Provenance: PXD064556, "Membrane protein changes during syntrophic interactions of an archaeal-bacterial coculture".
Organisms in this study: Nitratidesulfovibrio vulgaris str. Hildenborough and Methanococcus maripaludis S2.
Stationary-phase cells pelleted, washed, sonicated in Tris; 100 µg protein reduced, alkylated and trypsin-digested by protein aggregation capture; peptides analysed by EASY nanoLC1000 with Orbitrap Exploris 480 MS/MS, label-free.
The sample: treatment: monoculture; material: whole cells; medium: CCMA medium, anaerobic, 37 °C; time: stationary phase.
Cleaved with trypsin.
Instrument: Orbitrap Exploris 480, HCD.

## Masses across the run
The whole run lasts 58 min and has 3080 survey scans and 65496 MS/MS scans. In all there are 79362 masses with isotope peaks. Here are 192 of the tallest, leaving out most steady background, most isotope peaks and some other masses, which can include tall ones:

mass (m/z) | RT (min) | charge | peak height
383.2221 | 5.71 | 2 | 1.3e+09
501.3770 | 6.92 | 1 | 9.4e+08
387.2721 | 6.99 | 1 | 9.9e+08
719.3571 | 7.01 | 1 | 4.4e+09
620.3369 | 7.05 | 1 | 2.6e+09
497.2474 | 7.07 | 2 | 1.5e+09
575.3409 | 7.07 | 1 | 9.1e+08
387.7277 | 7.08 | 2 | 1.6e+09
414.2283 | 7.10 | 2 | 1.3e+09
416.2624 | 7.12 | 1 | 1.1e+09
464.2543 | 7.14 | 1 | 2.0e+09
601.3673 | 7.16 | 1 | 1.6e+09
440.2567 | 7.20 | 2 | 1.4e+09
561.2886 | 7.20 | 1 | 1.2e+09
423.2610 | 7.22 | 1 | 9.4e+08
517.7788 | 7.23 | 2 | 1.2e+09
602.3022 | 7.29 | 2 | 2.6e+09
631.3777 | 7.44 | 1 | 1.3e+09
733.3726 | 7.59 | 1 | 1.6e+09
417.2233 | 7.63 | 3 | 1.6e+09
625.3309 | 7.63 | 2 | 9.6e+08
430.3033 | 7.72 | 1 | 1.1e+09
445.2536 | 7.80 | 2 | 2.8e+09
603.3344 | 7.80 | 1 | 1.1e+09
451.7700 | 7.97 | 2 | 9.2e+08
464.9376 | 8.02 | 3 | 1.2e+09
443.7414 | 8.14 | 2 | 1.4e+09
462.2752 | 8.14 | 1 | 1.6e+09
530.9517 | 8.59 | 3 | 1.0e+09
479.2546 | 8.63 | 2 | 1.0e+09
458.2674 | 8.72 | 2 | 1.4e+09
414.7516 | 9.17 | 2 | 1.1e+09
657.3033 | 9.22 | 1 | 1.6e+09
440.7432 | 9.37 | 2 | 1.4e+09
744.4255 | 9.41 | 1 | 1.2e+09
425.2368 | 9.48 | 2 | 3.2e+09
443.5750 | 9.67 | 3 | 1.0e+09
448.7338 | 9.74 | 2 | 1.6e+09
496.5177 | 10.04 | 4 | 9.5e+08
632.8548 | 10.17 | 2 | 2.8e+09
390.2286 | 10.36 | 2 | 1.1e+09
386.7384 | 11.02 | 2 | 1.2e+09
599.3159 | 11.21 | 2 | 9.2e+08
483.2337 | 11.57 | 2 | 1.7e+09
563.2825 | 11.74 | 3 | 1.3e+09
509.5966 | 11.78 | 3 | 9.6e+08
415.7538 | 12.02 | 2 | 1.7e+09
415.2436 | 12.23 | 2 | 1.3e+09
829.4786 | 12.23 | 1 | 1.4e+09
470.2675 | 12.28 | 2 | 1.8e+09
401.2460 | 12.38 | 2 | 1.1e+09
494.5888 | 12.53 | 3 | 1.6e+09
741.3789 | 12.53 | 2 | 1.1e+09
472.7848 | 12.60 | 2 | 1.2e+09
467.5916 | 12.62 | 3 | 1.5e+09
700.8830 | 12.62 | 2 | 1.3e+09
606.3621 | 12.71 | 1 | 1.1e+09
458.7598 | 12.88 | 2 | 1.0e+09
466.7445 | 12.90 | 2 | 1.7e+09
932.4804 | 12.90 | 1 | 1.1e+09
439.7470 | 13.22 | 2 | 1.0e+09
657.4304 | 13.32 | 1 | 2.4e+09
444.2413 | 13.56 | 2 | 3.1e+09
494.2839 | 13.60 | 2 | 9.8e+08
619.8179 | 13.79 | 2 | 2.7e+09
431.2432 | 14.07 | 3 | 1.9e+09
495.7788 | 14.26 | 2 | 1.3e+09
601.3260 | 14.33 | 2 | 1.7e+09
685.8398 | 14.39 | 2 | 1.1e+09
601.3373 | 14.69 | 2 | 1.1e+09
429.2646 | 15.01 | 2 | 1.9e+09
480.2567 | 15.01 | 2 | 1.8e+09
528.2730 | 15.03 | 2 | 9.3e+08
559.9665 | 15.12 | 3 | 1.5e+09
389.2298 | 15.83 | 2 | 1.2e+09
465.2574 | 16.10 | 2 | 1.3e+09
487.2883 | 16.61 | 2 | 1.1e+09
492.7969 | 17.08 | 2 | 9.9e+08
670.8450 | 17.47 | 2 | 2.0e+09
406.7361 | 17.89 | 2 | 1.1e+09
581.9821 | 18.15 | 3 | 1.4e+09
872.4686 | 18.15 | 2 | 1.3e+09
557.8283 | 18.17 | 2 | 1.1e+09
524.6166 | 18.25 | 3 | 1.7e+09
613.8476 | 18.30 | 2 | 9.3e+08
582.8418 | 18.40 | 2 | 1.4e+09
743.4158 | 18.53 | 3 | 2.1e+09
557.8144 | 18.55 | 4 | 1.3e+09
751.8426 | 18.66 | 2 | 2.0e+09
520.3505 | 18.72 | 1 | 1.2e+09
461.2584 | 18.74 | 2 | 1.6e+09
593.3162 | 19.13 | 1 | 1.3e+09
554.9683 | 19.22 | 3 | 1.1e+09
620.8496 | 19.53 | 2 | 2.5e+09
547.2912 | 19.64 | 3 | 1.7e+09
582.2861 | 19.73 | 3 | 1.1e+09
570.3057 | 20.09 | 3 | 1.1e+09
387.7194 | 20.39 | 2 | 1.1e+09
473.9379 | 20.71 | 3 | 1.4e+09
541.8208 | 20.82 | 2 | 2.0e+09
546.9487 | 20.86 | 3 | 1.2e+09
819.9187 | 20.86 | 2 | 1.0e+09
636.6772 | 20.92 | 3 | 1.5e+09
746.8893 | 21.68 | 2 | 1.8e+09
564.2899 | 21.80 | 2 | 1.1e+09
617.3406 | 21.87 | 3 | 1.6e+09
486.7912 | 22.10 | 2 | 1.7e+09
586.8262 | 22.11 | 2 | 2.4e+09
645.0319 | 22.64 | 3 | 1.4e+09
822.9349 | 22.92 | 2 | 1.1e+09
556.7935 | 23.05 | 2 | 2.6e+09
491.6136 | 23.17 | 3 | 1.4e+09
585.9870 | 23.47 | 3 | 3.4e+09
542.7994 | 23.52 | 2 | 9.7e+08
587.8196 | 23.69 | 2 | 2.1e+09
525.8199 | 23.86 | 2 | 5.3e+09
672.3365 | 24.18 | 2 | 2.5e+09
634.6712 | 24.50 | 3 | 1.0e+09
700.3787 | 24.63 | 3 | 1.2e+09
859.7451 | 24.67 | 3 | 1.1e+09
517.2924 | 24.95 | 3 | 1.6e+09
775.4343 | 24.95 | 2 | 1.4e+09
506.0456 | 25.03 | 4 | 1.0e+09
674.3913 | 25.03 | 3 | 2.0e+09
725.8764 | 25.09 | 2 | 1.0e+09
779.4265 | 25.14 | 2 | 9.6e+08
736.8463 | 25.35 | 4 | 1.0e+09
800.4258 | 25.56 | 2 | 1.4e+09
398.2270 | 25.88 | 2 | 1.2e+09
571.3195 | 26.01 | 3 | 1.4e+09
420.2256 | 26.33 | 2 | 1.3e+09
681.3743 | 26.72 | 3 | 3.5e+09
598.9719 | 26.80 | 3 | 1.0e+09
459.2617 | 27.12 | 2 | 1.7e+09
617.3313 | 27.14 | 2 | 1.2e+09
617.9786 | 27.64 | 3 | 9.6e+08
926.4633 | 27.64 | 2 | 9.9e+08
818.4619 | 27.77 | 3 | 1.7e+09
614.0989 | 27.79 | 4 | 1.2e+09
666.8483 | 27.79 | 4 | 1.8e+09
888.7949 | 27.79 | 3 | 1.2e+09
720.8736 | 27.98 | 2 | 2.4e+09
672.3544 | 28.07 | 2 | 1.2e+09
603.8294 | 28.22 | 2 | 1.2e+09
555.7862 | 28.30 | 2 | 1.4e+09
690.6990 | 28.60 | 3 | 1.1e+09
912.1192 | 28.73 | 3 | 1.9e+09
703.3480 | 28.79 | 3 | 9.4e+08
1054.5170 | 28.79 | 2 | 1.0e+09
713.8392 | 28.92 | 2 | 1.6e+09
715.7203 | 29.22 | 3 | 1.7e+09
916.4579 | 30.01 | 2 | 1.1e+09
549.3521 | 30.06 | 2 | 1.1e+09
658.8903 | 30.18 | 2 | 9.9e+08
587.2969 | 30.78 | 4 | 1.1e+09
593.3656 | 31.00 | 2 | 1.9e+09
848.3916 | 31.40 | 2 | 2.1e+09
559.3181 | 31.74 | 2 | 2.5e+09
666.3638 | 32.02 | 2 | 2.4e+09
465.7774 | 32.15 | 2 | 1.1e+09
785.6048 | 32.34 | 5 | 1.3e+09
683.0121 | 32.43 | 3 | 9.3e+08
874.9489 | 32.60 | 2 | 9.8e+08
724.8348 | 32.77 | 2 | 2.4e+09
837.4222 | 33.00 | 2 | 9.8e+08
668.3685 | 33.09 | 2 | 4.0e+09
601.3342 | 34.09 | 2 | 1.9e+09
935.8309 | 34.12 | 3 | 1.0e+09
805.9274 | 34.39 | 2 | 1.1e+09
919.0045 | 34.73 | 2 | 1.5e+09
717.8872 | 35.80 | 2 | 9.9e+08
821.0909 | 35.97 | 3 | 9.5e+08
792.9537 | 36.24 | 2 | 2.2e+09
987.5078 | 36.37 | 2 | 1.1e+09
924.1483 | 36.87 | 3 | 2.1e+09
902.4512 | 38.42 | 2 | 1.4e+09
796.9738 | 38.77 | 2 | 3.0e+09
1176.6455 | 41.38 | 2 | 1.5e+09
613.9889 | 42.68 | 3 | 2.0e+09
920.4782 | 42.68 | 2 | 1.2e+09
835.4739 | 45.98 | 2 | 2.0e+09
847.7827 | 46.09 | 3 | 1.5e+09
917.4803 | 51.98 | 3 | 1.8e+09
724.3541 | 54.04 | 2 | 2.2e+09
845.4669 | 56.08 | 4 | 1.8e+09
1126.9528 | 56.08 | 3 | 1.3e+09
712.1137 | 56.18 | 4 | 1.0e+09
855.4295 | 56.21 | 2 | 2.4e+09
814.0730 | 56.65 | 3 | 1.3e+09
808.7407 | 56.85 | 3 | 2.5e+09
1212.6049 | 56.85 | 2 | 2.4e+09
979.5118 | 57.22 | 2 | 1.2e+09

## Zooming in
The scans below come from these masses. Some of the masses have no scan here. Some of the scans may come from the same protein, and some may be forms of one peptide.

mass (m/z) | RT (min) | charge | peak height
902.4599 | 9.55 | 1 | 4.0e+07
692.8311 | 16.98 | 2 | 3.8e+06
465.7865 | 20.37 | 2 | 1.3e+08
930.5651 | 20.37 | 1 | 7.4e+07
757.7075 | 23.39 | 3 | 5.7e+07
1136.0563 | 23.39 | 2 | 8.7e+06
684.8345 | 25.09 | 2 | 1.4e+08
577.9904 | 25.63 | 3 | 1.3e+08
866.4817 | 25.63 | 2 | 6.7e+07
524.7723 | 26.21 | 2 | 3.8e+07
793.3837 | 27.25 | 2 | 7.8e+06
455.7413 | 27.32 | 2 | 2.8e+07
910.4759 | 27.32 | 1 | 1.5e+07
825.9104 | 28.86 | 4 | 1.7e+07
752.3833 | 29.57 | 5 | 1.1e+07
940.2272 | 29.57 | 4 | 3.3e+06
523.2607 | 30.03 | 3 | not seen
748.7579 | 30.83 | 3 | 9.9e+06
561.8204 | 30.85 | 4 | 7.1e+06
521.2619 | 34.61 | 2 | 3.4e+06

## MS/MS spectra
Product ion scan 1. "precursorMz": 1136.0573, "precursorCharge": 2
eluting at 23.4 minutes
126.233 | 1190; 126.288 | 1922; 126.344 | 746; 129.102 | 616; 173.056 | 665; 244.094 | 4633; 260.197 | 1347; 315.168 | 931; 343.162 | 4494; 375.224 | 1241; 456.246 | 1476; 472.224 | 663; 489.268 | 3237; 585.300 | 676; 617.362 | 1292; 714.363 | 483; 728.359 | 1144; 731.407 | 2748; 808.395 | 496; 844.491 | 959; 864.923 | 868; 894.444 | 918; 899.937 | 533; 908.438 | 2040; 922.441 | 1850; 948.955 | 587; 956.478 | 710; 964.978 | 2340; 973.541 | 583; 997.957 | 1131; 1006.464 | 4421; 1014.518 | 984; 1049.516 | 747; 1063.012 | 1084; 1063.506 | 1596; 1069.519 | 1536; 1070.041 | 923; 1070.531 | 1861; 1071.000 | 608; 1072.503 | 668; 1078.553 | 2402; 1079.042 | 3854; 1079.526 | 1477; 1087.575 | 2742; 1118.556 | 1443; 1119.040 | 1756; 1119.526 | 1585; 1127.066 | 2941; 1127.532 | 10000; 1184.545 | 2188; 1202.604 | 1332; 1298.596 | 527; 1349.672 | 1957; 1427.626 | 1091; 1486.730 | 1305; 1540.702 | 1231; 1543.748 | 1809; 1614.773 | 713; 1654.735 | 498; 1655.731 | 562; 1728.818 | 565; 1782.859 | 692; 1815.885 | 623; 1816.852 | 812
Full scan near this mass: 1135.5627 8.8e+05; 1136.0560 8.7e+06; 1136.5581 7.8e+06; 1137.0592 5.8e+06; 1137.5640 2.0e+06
Likeliest peptide: DGAVLSNAGHFDNEINKNDLK - almost certain, 99%
From: S-inosyl-L-homocysteine hydrolase (ahcY, Q6LYR8)
Fragment matches: y1-H2O 129.102, b2 173.056, b3 244.094, y2 260.197, a4 315.168, b4 343.162, y3 375.224, b5 456.246, y4 489.268, y5 617.362, b8 728.359, y6 731.407, y7 844.491, y15 2+ 864.923, a10 894.444, y16-NH3 2+ 899.937, y16 2+ 908.438, b10 922.441, b18 2+ 948.955, y17-NH3 2+ 956.478, y17 2+ 964.978, y8 973.541, b19-NH3 2+ 997.957, b19 2+ 1006.464, y18 2+ 1014.518, b20 2+ 1063.012, b20 2+ isotope 1063.506, b11 1069.519, y20-NH3 2+ 1070.041, b11 isotope 1070.531, y20 2+ 1078.553, y9 1087.575, precursor-H2O 2+ 1127.066, precursor-NH3 2+ 1127.532, b12 1184.545, y10 1202.604, b13 1298.596, y11 1349.672, b14 1427.626, y12 1486.730, b15 1540.702, y13 1543.748, y14 1614.773, b16 1654.735, b16 isotope 1655.731, y15 1728.818, b17 1782.859, y16 1815.885

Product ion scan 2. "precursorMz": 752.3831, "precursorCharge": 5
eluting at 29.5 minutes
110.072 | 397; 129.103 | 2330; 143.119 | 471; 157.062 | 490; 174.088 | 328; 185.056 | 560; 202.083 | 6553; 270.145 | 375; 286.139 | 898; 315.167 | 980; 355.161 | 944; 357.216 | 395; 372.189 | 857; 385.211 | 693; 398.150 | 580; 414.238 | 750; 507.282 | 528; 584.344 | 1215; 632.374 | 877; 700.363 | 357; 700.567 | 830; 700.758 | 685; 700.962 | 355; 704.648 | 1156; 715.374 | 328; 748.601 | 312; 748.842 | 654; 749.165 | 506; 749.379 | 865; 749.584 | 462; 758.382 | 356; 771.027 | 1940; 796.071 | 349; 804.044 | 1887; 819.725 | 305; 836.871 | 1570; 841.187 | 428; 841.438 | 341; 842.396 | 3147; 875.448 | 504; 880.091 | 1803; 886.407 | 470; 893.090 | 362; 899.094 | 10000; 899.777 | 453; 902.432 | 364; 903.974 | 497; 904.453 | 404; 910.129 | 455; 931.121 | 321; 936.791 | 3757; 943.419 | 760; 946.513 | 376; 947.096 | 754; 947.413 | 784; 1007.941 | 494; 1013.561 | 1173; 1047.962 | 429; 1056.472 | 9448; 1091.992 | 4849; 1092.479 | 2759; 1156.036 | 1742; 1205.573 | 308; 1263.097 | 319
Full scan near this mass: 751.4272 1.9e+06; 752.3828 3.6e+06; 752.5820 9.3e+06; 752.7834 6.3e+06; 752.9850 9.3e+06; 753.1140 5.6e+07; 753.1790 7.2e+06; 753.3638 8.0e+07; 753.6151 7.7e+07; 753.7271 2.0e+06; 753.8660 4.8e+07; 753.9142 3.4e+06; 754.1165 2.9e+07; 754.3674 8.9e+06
Likeliest peptide: MEHFLLMKDGAVLSNAGHFDNEINKNDLKELSK - highly likely, 90%
From: S-inosyl-L-homocysteine hydrolase (ahcY, Q6LYR8)
Fragment matches: Imm-H 110.072, y1-H2O 129.103, b3 398.150, b19 3+ 700.363, y20 3+ 758.382, y21 3+ 796.071, b22 3+ 819.725, b7 902.432, y15 2+ 903.974, y25 3+ 910.129, y8 946.513, b21-NH3 2+ 1156.036

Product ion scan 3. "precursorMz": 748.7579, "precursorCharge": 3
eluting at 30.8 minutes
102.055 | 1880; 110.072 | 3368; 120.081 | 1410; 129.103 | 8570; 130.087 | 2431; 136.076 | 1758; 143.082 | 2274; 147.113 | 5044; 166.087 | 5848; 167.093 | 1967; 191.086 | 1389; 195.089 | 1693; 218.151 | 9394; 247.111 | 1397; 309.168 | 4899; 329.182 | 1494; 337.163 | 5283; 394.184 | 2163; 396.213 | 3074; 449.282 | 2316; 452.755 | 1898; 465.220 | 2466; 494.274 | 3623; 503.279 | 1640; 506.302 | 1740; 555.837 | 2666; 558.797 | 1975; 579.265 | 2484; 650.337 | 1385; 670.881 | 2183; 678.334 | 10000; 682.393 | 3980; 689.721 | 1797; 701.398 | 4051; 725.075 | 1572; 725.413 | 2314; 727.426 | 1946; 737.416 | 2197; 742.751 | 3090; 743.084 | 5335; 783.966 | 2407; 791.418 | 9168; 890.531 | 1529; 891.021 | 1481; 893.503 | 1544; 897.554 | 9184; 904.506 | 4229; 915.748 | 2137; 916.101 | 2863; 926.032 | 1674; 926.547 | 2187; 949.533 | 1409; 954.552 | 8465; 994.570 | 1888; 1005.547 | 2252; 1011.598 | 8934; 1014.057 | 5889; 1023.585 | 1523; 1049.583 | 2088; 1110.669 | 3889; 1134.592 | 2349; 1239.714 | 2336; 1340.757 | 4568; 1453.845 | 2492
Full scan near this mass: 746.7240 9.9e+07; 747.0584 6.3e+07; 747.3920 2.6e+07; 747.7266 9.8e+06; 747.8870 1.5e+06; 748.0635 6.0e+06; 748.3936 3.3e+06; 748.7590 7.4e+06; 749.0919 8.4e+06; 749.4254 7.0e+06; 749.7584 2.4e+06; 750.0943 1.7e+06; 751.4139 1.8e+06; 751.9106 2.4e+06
Likeliest peptide: AAGHGANVIITEVNPIRALEAK - almost certain, 99%
From: S-inosyl-L-homocysteine hydrolase (ahcY, Q6LYR8)
Fragment matches: Imm-E 102.055, Imm-H 110.072, y1-H2O 129.103, y1-NH3 130.087, b2 143.082, y1 147.113, internal GH-CO 167.093, internal GH 195.089, y2 218.151, a4 309.168, y3-H2O 329.182, b4 337.163, b5 394.184, b9 2+ 396.213, y8 2+ 449.282, b10 2+ 452.755, b6 465.220, b11-H2O 2+ 494.274, b11 2+ 503.279, y9 2+ 506.302, y10 2+ 555.837, b12-H2O 2+ 558.797, b7 579.265, a8 650.337, y12 2+ 670.881, b8 678.334, y19 3+ 682.393, y20 3+ 701.398, y21 3+ 725.075, y21 3+ isotope 725.413, y13 2+ 727.426, precursor-H2O 3+ 742.751, precursor-NH3 3+ 743.084, y14 2+ 783.966, b9 791.418, y16 2+ 890.531, y8 897.554, b10 904.506, b19 2+ 949.533, y18 2+ 954.552, y9-NH3 994.570, b11 1005.547, y9 1011.598, b20 2+ 1014.057, b21 2+ 1049.583, y10 1110.669, b12 1134.592, y11 1239.714, y12 1340.757, y13 1453.845

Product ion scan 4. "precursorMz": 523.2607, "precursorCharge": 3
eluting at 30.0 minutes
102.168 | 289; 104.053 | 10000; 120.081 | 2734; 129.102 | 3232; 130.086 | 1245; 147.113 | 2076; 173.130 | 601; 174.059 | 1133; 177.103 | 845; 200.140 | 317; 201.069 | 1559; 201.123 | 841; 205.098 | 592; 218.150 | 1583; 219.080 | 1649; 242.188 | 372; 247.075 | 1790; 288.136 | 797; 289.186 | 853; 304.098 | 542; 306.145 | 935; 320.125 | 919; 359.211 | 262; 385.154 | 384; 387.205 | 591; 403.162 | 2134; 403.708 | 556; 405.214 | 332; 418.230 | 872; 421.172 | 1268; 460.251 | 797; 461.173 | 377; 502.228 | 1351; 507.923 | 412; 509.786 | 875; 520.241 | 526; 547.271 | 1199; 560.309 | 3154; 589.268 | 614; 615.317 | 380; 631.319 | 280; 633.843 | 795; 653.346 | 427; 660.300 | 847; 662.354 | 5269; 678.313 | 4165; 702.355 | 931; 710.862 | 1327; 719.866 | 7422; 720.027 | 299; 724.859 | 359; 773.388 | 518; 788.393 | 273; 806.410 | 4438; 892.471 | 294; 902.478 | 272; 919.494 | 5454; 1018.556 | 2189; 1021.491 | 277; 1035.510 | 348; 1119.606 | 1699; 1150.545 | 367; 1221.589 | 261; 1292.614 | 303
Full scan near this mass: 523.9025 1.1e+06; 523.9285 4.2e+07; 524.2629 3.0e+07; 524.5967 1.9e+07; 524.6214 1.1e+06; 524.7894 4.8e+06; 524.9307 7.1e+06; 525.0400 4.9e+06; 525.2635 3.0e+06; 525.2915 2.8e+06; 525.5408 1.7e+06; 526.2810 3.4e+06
Likeliest peptide: M(+15.99)D(-18.01)GFTVLKMEEAAK - highly likely, 90%
From: S-inosyl-L-homocysteine hydrolase (ahcY, Q6LYR8)
Fragment matches: Imm-M 104.053, Imm-F 120.081, y1-H2O 129.102, y1-NH3 130.086, y1 147.113, internal GF-CO 177.103, y2-H2O 200.140, y2-NH3 201.123, internal GF 205.098, y2 218.150, internal LK 242.188, internal GFT-H2O 288.136, y3 289.186, internal GFT 306.145, b4-CH4SO 385.154, internal D(-18.01)GFT 403.162, y7 2+ 403.708, internal GFTV 405.214, y4 418.230, y8 2+ 460.251, internal MEEA 461.173, y9 2+ 509.786, y5 547.271, y10 2+ 560.309, y11 2+ 633.843, y12-H2O 2+ 653.346, y6-H2O 660.300, y12 2+ 662.354, y6 678.313, y13-NH3 2+ 702.355, y13 2+ 710.862, y7-H2O 788.393, y7 806.410, y8 919.494, y9 1018.556, b9 1021.491, y10 1119.606

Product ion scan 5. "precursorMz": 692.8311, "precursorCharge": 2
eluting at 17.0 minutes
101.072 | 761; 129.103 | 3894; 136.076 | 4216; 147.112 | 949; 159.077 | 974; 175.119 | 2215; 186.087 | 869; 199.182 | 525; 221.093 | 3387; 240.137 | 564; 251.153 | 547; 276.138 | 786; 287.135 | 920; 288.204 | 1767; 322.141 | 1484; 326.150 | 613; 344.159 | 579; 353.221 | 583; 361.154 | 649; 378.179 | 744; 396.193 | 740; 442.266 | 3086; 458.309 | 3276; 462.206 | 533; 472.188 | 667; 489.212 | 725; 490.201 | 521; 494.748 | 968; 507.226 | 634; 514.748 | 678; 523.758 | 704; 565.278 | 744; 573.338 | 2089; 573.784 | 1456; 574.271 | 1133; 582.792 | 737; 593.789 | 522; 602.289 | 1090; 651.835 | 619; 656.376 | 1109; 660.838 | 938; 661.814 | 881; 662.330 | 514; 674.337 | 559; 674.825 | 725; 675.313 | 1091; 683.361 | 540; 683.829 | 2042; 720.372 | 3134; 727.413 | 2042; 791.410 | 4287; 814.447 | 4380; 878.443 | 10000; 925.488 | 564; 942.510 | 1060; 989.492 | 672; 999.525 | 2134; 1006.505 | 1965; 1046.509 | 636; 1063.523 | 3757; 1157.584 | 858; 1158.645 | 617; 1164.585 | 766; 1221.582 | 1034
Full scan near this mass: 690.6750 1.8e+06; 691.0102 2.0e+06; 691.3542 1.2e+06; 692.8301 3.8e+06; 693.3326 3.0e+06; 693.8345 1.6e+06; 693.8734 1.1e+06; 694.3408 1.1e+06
Likeliest peptide: YGTGQSAM(+15.99)DGIIR - almost certain, 99%
From: S-inosyl-L-homocysteine hydrolase (ahcY, Q6LYR8)
Fragment matches: Imm-Q 101.072, Imm-Y 136.076, internal GT 159.077, y1 175.119, internal GQ 186.087, b2 221.093, internal TGQ 287.135, y2 288.204, b3 322.141, internal GTGQ 344.159, b4-H2O 361.154, y4 458.309, b5-H2O 489.212, y9-H2O 2+ 494.748, b5 507.226, y5 573.338, y11-H2O 2+ 573.784, y11-NH3 2+ 574.271, y11 2+ 582.792, y12-H2O 2+ 602.289, y6-CH4SO 656.376, precursor-H2O 2+ 683.829, y6 720.372, y7-CH4SO 727.413, y7 791.410, y8-CH4SO 814.447, y8 878.443, y10-CH4SO 999.525, y9 1006.505, y10 1063.523, y12 1221.582

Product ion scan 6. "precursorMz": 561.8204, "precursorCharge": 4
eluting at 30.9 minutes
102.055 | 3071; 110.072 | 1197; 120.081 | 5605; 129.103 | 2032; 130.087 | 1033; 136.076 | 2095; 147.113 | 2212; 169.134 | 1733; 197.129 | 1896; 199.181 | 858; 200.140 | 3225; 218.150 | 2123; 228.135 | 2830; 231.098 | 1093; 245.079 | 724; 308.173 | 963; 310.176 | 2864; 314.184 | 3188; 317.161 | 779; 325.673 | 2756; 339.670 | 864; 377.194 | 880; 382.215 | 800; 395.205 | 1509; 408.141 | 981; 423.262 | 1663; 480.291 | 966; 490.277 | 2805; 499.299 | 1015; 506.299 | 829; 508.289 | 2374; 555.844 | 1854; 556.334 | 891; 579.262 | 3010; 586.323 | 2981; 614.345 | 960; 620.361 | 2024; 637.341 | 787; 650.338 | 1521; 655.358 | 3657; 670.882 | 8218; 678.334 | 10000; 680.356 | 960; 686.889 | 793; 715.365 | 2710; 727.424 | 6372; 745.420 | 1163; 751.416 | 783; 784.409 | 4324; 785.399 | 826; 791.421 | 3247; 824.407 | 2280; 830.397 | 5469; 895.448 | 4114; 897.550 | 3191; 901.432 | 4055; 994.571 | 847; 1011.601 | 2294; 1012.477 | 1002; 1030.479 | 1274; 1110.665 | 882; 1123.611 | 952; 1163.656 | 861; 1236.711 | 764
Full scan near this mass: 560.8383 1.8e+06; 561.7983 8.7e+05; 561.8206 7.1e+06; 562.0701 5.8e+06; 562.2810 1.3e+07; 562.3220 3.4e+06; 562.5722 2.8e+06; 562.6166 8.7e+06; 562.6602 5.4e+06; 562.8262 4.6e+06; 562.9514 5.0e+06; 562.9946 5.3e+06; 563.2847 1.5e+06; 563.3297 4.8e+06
Same neutral mass as scan 3, in a different charge state and at about the same time. Shared peaks include that scan's y2, y8, y9, y9 2+, y10, y10 2+, y12 2+ and y13 2+.
Likeliest peptide: AAGHGANVIITEVNPIRALEAK - highly likely, 90%
From: S-inosyl-L-homocysteine hydrolase (ahcY, Q6LYR8)
Fragment matches: Imm-E 102.055, Imm-H 110.072, y1-H2O 129.103, y1-NH3 130.087, y1 147.113, y2-H2O 200.140, y2 218.150, b8 2+ 339.670, y9 2+ 506.299, y10 2+ 555.844, b7 579.262, y11 2+ 620.361, a8 650.338, y12 2+ 670.882, b8 678.334, y13 2+ 727.424, b9 791.421, y8 897.550, y9-NH3 994.571, y9 1011.601, y10 1110.665
Probable co-eluting peptide: AVHSLFEADEYLYK (3+, m/z 562.28): b3 308.173, y2 310.176, b4 395.205, y3 423.262, b5 508.289, y4 586.323, b6 655.358, y5 715.365, y6 830.397, y7 901.432, y8 1030.479

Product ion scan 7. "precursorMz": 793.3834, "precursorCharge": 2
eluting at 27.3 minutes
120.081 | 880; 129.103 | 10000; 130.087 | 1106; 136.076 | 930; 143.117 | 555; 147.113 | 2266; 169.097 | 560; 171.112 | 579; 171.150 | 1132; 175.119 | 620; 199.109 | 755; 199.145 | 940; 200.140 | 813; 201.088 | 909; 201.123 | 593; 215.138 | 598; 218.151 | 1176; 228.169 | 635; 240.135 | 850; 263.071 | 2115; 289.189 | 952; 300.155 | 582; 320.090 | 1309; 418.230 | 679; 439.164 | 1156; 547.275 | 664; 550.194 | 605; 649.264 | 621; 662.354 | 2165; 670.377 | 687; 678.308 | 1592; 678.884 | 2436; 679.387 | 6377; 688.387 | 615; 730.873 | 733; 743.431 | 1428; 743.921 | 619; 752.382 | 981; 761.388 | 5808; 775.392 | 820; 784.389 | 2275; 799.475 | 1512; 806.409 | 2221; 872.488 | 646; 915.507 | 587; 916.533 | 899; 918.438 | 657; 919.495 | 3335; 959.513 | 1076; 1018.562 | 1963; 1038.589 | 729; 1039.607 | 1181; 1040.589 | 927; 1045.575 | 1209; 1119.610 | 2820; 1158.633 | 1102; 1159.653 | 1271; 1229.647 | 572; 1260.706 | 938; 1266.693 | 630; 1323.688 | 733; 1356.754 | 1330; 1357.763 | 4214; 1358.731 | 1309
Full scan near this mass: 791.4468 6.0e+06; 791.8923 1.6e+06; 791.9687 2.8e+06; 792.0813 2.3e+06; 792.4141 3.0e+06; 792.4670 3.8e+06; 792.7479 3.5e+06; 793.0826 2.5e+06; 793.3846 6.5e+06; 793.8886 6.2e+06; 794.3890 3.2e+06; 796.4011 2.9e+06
Relative to scan 4, this peptide measures about 17.99 Da heavier. The peaks in common include that scan's y4, y5, y6, y7, y8, y9, y10 and y12 2+.
Likeliest peptide: M(+15.99)DGFTVLKMEEAAK - almost certain, 99%
From: S-inosyl-L-homocysteine hydrolase (ahcY, Q6LYR8)
Fragment matches: Imm-F 120.081, y1-H2O 129.103, y1-NH3 130.087, y1 147.113, y2-H2O 200.140, y2-NH3 201.123, y2 218.151, b2 263.071, y3 289.189, b3 320.090, y4 418.230, y5 547.275, b5-H2O 550.194, b6-H2O 649.264, y12 2+ 662.354, y6 678.308, precursor-CH4SO 2+ 761.388, y7 806.409, y8 919.495, y9 1018.562, y10 1119.610, y11 1266.693, y12 1323.688

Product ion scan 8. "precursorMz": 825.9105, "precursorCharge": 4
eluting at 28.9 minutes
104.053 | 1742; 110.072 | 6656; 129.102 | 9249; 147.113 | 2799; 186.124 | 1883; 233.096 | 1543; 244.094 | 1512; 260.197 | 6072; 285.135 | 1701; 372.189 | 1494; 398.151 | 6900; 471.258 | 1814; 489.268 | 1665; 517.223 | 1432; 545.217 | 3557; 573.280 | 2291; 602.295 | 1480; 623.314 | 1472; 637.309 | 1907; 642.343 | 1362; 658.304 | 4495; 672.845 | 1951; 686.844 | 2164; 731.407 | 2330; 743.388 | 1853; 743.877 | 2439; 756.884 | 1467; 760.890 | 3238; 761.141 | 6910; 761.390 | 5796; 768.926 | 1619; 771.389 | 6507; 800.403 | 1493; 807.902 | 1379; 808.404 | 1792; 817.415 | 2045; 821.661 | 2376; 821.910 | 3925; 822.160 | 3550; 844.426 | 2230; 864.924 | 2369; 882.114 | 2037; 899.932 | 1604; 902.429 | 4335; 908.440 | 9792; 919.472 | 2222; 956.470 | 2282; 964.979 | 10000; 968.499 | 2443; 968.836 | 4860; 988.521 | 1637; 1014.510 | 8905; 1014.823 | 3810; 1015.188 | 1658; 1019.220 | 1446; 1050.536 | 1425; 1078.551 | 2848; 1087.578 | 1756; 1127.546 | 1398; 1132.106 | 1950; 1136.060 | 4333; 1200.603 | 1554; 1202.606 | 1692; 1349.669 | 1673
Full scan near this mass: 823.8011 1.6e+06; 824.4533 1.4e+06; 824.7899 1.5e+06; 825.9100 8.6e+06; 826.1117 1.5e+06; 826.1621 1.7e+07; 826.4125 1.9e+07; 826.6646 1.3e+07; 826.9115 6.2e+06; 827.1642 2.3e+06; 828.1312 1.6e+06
Against scan 1, the neutral mass is about 1029.51 Da heavier. Shared peaks include scan 1's y9, y10, y11, y15 2+, y16 2+, y17 2+, y18 2+ and y20 2+.
Likeliest peptide: MEHFLLMKDGAVLSNAGHFDNEINKNDLK - almost certain, 99%
From: S-inosyl-L-homocysteine hydrolase (ahcY, Q6LYR8)
Fragment matches: Imm-M 104.053, Imm-H 110.072, y1-H2O 129.102, y1 147.113, a2 233.096, internal NE 244.094, y2 260.197, internal HF 285.135, internal KDGA 372.189, b3 398.151, y4-H2O 471.258, y4 489.268, a4 517.223, b4 545.217, b9 2+ 573.280, b11 2+ 637.309, b5 658.304, b12 2+ 686.844, y6 731.407, b13 2+ 743.388, y12 2+ 743.877, y27 4+ 760.890, y27 4+ isotope 761.141, y27 4+ 2nd isotope 761.390, b6 771.389, y22 3+ 800.403, y14 2+ 807.902, y14 2+ isotope 808.404, precursor-NH3 4+ 821.661, precursor-NH3 4+ isotope 821.910, precursor-NH3 4+ 2nd isotope 822.160, y15 2+ 864.924, y16-NH3 2+ 899.932, b7 902.429, y16 2+ 908.440, y25 3+ 919.472, y17-NH3 2+ 956.470, y17 2+ 964.979, y26 3+ 968.499, y26 3+ isotope 968.836, y18 2+ 1014.510, y20 2+ 1078.551, y9 1087.578, b9-H2O 1127.546, y21 2+ 1136.060, y10 1202.606, y11 1349.669

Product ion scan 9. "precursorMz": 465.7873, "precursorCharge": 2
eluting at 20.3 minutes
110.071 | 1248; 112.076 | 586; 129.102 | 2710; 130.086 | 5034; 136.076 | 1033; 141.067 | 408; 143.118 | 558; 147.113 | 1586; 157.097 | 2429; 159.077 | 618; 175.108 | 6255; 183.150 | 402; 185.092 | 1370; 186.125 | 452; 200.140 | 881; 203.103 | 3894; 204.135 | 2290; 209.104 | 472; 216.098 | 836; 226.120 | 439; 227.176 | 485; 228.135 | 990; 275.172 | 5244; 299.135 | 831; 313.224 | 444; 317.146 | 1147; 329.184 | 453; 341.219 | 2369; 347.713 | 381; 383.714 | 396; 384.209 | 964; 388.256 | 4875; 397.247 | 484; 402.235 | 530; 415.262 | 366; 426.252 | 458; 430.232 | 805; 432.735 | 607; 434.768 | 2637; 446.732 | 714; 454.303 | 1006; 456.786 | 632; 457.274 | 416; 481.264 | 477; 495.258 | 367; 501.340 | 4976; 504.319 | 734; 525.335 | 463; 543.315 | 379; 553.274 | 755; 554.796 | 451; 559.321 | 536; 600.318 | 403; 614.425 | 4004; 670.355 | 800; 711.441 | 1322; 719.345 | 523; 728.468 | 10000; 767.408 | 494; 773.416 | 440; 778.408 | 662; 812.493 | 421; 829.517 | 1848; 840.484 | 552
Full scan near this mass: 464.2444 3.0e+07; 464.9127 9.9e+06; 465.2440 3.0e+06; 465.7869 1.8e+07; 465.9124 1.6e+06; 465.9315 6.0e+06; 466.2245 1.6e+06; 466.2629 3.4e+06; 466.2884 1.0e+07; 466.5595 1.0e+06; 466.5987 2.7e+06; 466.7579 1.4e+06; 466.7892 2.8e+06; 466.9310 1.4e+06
Likeliest peptide: TTNLLIAGK - almost certain, 99%
From: S-inosyl-L-homocysteine hydrolase (ahcY, Q6LYR8)
Fragment matches: y1-H2O 129.102, y1-NH3 130.086, y1 147.113, a2 175.108, b2-H2O 185.092, y2-H2O 186.125, internal NL-CO 200.140, b2 203.103, y2 204.135, internal TN 216.098, internal LL 227.176, internal NL 228.135, y3 275.172, b3-H2O 299.135, b3 317.146, internal TNL 329.184, internal NLL 341.219, y4 388.256, a4 402.235, y8 2+ 415.262, b4 430.232, internal NLLI 454.303, precursor-NH3 2+ 457.274, y5 501.340, b5 543.315, y6 614.425, y7-NH3 711.441, y7 728.468, y8-NH3 812.493, y8 829.517

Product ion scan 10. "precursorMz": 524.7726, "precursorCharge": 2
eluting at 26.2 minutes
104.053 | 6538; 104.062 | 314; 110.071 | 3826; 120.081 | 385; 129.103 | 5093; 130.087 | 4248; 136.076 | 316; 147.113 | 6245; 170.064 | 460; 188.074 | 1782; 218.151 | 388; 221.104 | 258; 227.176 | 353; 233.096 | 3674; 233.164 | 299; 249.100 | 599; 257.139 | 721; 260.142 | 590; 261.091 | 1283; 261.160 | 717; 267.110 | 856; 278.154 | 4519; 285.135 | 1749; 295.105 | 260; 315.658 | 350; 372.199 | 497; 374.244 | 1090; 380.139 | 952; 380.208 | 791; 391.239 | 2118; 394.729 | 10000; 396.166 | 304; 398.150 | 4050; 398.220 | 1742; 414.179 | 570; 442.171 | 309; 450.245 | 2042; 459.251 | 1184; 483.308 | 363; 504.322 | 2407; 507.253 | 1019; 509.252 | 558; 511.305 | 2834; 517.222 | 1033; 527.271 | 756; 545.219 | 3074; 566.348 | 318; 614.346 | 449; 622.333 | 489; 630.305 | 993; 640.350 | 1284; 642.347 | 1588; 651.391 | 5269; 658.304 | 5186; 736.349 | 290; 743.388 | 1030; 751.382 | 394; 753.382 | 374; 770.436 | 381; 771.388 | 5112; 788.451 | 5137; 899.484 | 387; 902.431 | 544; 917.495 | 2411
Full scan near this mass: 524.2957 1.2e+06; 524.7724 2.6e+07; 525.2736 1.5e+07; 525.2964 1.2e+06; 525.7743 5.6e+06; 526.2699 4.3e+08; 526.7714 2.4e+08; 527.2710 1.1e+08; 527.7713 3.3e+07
Compared with scan 8, this peptide measures about 2252.08 Da lighter. Shared peaks include that scan's b3, b4, b5, b6, b7 and y1.
Likeliest peptide: MEHFLLMK - almost certain, 99%
From: S-inosyl-L-homocysteine hydrolase (ahcY, Q6LYR8)
Fragment matches: Imm-M 104.053, Imm-H 110.071, Imm-F 120.081, y1-H2O 129.103, y1-NH3 130.087, y1 147.113, internal LL 227.176, a2 233.096, internal FL-CO 233.164, internal EH-H2O 249.100, internal HF-CO 257.139, y2-H2O 260.142, b2 261.091, internal FL 261.160, internal EH 267.110, y2 278.154, internal HF 285.135, internal FLL 374.244, b3-H2O 380.139, y3 391.239, y6 2+ 394.729, internal EHF-H2O 396.166, b3 398.150, internal HFL 398.220, internal EHF 414.179, y7-H2O 2+ 450.245, y7 2+ 459.251, y4 504.322, internal HFLL 511.305, a4 517.222, b4 545.219, a5 630.305, y5 651.391, b5 658.304, a6 743.388, b6-H2O 753.382, b6 771.388, y6 788.451, y7-H2O 899.484, b7 902.431, y7 917.495

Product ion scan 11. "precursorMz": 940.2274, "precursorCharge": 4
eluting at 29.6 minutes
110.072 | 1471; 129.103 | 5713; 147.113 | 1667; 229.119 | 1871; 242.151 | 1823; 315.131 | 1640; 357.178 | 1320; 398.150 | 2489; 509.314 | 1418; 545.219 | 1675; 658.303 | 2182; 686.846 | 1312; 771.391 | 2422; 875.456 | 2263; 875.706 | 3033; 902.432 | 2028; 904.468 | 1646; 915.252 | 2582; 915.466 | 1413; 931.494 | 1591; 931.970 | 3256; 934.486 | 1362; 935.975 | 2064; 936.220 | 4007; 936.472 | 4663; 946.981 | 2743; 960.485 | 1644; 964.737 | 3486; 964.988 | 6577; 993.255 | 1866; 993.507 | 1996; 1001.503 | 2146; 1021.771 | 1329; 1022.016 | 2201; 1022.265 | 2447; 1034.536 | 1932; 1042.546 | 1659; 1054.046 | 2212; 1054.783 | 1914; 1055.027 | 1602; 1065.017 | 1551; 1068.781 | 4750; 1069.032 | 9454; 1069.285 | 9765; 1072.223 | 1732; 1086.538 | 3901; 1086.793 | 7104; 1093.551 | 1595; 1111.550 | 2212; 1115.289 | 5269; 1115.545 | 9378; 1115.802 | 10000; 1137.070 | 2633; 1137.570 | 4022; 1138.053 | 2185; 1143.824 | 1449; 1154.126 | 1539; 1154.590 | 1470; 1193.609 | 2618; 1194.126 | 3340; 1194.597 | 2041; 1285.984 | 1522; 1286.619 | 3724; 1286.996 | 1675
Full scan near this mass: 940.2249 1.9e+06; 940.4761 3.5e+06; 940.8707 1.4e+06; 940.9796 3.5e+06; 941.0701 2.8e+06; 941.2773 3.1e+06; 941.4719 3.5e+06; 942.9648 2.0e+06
Relative to scan 8, the neutral mass is about 457.27 Da heavier. Shared peaks include that scan's b3, b4, b5, b6, b7, b12 2+ and y1. Moved by the same mass, divided by the ion's charge: that scan's y15 2+ to 1093.551 (y19 2+ here), y16 2+ to 1137.070 (y20 2+ here), y17 2+ to 1193.609 (y21 2+ here).
Likeliest peptide: MEHFLLMKDGAVLSNAGHFDNEINKNDLKELSK - highly likely, 90%
From: S-inosyl-L-homocysteine hydrolase (ahcY, Q6LYR8)
Fragment matches: Imm-H 110.072, y1-H2O 129.103, y1 147.113, b3 398.150, b4 545.219, b5 658.303, b12 2+ 686.846, b6 771.391, b7 902.432, precursor-NH3 4+ 935.975, precursor-NH3 4+ isotope 936.220, precursor-NH3 4+ 2nd isotope 936.472, y19 2+ 1093.551, y20 2+ 1137.070, y20 2+ isotope 1137.570, y21 2+ 1193.609

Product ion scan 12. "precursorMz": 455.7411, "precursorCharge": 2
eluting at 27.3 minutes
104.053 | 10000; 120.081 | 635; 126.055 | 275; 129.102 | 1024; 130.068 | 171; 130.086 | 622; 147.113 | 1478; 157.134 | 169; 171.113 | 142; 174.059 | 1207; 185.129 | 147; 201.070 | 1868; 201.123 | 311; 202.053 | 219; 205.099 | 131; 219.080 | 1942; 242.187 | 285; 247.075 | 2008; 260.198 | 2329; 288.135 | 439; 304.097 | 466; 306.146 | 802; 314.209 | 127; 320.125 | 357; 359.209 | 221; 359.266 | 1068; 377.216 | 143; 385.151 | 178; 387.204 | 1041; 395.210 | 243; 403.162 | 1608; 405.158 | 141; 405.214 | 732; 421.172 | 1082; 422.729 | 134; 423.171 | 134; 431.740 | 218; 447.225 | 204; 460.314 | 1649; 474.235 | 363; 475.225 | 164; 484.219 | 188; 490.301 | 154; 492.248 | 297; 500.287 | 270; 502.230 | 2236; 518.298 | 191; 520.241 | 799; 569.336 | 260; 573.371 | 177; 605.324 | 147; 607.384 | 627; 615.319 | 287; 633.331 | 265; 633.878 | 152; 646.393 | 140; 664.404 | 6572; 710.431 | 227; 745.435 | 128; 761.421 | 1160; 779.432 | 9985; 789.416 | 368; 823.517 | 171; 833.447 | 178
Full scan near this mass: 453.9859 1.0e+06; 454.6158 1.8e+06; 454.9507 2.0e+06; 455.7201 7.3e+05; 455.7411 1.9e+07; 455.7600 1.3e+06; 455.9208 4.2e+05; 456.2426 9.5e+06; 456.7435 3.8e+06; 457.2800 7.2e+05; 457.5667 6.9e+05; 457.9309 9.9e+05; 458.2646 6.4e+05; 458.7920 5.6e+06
Likeliest peptide: MDGFTVLK - almost certain, 99%
From: S-inosyl-L-homocysteine hydrolase (ahcY, Q6LYR8)
Fragment matches: Imm-M 104.053, Imm-F 120.081, y1-H2O 129.102, y1-NH3 130.086, y1 147.113, internal TV 201.123, internal GF 205.099, a2 219.080, y2-H2O 242.187, b2 247.075, y2 260.198, internal GFT-H2O 288.135, b3 304.097, internal GFT 306.146, internal TVL 314.209, internal DGF 320.125, y3 359.266, internal GFTV 405.214, internal DGFT 421.172, precursor-NH3 2+ 447.225, y4 460.314, y5 607.384, y6-H2O 646.393, y6 664.404, y7-H2O 761.421, y7 779.432

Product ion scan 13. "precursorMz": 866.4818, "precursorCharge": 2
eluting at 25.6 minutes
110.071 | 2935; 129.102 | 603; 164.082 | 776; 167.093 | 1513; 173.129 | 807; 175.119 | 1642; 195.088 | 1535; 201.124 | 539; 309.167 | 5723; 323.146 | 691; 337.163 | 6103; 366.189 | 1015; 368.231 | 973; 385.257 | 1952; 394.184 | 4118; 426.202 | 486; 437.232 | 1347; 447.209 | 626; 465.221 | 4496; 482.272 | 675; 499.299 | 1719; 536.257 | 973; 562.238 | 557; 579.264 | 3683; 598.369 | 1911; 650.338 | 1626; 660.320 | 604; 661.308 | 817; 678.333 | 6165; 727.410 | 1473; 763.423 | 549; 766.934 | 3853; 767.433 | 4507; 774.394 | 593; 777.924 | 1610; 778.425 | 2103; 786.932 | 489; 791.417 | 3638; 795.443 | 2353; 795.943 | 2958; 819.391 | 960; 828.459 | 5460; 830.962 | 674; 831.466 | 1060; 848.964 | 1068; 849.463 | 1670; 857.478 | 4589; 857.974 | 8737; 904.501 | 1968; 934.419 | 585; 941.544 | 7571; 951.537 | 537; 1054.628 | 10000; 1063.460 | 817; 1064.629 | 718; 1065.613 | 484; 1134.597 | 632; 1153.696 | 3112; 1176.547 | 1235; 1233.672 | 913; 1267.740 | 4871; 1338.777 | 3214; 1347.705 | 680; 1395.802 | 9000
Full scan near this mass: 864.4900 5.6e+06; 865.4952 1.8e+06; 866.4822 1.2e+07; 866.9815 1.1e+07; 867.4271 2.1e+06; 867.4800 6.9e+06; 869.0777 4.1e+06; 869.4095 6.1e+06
Relative to scan 3, this peptide measures about 512.30 Da lighter. The peaks in common include scan 3's b4, b5, b6, b7, b8, b9, b10 and b12. Shifted by that mass: that scan's y8 to 385.257 (y3 here), y9 to 499.299 (y4 here), y10 to 598.369 (y5 here), y11 to 727.410 (y6 here), y12 to 828.459 (y7 here).
Likeliest peptide: AAGHGANVIITEVNPIR - almost certain, 99%
From: S-inosyl-L-homocysteine hydrolase (ahcY, Q6LYR8)
Fragment matches: Imm-H 110.071, internal GH-CO 167.093, y1 175.119, internal GH 195.088, a4 309.167, internal AGHG 323.146, b4 337.163, a5 366.189, y3-NH3 368.231, y3 385.257, b5 394.184, b6-H2O 447.209, b6 465.221, y4-NH3 482.272, y4 499.299, b7-NH3 562.238, b7 579.264, y5 598.369, a8 650.338, b8-H2O 660.320, b8-NH3 661.308, b8 678.333, y6 727.410, a9 763.423, y14 2+ 766.934, y14 2+ isotope 767.433, b9-NH3 774.394, y15-NH3 2+ 786.932, b9 791.417, y15 2+ 795.443, y15 2+ isotope 795.943, y7 828.459, y16 2+ 830.962, y16 2+ isotope 831.466, precursor-H2O 2+ 857.478, precursor-NH3 2+ 857.974, b10 904.501, y8 941.544, y9 1054.628, b12 1134.597, y10 1153.696, b13 1233.672, y11 1267.740, y12 1338.777, b14 1347.705, y13 1395.802

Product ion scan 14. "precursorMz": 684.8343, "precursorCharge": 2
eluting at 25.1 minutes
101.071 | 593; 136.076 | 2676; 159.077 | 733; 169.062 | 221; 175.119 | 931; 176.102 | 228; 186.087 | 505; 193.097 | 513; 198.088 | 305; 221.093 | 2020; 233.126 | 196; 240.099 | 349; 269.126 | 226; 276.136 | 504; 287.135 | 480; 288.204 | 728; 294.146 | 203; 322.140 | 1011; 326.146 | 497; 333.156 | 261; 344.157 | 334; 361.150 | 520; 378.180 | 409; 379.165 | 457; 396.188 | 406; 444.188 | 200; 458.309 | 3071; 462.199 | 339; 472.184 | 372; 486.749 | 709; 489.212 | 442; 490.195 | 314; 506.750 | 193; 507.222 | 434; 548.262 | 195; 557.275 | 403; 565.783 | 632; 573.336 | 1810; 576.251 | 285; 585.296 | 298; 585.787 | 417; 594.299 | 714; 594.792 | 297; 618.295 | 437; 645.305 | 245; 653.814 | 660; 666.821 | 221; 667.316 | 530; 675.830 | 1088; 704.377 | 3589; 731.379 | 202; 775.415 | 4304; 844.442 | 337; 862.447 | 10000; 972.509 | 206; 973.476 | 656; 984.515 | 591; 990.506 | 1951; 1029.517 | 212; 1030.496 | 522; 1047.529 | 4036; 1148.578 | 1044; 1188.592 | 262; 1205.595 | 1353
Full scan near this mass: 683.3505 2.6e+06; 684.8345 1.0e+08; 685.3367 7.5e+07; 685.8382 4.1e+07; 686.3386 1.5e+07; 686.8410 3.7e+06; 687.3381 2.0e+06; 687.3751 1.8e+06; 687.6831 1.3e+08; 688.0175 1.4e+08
Against scan 5, the neutral mass is about 15.99 Da lighter. Recurring here: that scan's b2, b3, b5, y1, y2, y4 and y5. Moved by the same mass: scan 5's y6 to 704.377, y7 to 775.415, y8 to 862.447, y9 to 990.506, y10 to 1047.529.
Likeliest peptide: YGTGQSAMDGIIR - almost certain, 99%
From: S-inosyl-L-homocysteine hydrolase (ahcY, Q6LYR8)
Fragment matches: Imm-Q 101.071, Imm-Y 136.076, internal GT 159.077, y1 175.119, internal GQ 186.087, a2 193.097, b2 221.093, internal TGQ-H2O 269.126, internal TGQ 287.135, y2 288.204, a3 294.146, b3 322.140, internal GTGQ 344.157, b4-H2O 361.150, b4 379.165, y4 458.309, y9-H2O 2+ 486.749, b5-H2O 489.212, b5-NH3 490.195, b5 507.222, y11-H2O 2+ 565.783, y5 573.336, y12-H2O 2+ 594.299, y12-NH3 2+ 594.792, precursor-H2O 2+ 675.830, y6 704.377, y7 775.415, y8-H2O 844.442, y8 862.447, y9-NH3 973.476, y9 990.506, y10-H2O 1029.517, y10-NH3 1030.496, y10 1047.529, y11 1148.578, y12 1205.595

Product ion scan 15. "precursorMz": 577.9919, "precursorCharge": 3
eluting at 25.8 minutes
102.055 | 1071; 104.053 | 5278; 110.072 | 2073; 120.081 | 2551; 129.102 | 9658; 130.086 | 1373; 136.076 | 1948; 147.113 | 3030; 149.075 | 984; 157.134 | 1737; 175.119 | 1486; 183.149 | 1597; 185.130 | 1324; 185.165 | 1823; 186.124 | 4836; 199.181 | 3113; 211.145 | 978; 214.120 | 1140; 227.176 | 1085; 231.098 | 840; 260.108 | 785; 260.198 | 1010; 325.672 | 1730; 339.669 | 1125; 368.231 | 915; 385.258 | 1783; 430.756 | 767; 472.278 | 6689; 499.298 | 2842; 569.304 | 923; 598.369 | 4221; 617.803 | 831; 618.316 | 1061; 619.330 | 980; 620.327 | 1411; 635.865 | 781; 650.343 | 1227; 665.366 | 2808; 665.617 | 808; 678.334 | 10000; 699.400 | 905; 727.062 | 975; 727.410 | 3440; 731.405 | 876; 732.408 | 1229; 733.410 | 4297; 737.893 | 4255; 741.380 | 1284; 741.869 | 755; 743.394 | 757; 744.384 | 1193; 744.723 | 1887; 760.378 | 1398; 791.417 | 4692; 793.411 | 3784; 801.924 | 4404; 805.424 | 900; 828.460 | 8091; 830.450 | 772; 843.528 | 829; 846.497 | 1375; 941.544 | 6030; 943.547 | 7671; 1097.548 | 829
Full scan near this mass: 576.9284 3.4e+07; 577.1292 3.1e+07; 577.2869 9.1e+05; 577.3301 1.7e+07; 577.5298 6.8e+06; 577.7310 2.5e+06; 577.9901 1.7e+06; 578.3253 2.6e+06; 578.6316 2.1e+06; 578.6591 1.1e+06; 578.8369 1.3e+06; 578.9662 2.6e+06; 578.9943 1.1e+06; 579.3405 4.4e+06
The same neutral mass as scan 13, in a different charge state and at about the same time. The peaks in common include that scan's b9, y1, y3, y4, y5, y6, y7 and y8.
Likeliest peptide: AAGHGANVIITEVNPIR - almost certain, 99%
From: S-inosyl-L-homocysteine hydrolase (ahcY, Q6LYR8)
Fragment matches: Imm-E 102.055, Imm-H 110.072, y1 175.119, b8 2+ 339.669, y3-NH3 368.231, y3 385.258, y4 499.298, y5 598.369, a8 650.343, b8 678.334, y6 727.410, b9 791.417, y7 828.460, y8 941.544

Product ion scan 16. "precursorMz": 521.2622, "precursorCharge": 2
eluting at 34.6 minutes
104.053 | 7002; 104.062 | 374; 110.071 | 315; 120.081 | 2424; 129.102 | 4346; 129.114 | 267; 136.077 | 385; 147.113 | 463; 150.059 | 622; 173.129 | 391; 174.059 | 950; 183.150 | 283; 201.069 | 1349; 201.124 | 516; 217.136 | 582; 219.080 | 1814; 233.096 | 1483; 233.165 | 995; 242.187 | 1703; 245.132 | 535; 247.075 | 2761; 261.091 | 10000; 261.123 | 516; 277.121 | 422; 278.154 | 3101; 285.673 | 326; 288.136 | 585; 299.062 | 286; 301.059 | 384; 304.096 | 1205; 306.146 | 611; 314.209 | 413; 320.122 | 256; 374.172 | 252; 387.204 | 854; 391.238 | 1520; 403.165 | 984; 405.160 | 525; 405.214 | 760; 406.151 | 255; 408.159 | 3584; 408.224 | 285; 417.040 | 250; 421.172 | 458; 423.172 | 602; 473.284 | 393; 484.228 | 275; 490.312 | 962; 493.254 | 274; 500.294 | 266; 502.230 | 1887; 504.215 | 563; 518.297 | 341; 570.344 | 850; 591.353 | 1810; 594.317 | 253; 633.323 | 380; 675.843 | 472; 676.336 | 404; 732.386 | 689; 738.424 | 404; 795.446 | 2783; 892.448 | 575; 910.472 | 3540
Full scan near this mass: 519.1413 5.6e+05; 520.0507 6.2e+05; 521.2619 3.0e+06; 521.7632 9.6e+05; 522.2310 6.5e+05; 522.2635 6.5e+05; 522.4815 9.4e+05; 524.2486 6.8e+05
Compared with scan 12, this peptide measures about 131.04 Da heavier. The peaks in common include scan 12's b2 and b3. Moved by the same mass: that scan's y1 to 278.154 (y2 here), y2 to 391.238 (y3 here), y3 to 490.312 (y4 here), y4 to 591.353 (y5 here), y5 to 738.424 (y6 here).
Likeliest peptide: MDGFTVLKM - almost certain, 99%
From: S-inosyl-L-homocysteine hydrolase (ahcY, Q6LYR8)
Fragment matches: Imm-M 104.053, Imm-F 120.081, y1 150.059, internal TV-CO 173.129, internal TV 201.124, a2 219.080, internal LK 242.187, b2 247.075, y2 278.154, internal GFT-H2O 288.136, b3 304.096, internal GFT 306.146, internal TVL 314.209, internal DGF 320.122, y3 391.238, internal GFTV 405.214, internal DGFT 421.172, y4-NH3 473.284, y4 490.312, y5 591.353, y6 738.424, y7 795.446, y8 910.472

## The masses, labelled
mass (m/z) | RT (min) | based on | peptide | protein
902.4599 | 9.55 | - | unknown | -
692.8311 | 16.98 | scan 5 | YGTGQSAM(+15.99)DGIIR | ahcY
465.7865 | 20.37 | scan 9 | TTNLLIAGK | ahcY
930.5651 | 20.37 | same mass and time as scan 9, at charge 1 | TTNLLIAGK | ahcY
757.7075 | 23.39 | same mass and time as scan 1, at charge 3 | DGAVLSNAGHFDNEINKNDLK | ahcY
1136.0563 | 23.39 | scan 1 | DGAVLSNAGHFDNEINKNDLK | ahcY
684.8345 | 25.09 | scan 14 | YGTGQSAMDGIIR | ahcY
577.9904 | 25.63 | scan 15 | AAGHGANVIITEVNPIR | ahcY
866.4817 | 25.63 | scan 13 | AAGHGANVIITEVNPIR | ahcY
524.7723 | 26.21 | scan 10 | MEHFLLMK | ahcY
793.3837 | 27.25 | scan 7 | M(+15.99)DGFTVLKMEEAAK | ahcY
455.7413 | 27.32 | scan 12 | MDGFTVLK | ahcY
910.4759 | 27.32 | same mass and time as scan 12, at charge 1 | MDGFTVLK | ahcY
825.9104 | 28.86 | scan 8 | MEHFLLMKDGAVLSNAGHFDNEINKNDLK | ahcY
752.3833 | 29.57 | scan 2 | MEHFLLMKDGAVLSNAGHFDNEINKNDLKELSK | ahcY
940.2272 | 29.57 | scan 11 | MEHFLLMKDGAVLSNAGHFDNEINKNDLKELSK | ahcY
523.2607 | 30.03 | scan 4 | M(+15.99)D(-18.01)GFTVLKMEEAAK | ahcY
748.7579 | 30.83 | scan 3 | AAGHGANVIITEVNPIRALEAK | ahcY
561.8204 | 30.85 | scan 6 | AAGHGANVIITEVNPIRALEAK | ahcY
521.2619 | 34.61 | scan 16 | MDGFTVLKM | ahcY

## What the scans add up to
- Scans 1, 2, 3, 4, 5, 6, 7, 8, 9, 10, 11, 12, 13, 14, 15 and 16: 11 peptides of S-inosyl-L-homocysteine hydrolase (ahcY, Q6LYR8). These scans cover residues 185-206, 224-259 and 276-308 of its 415 residues.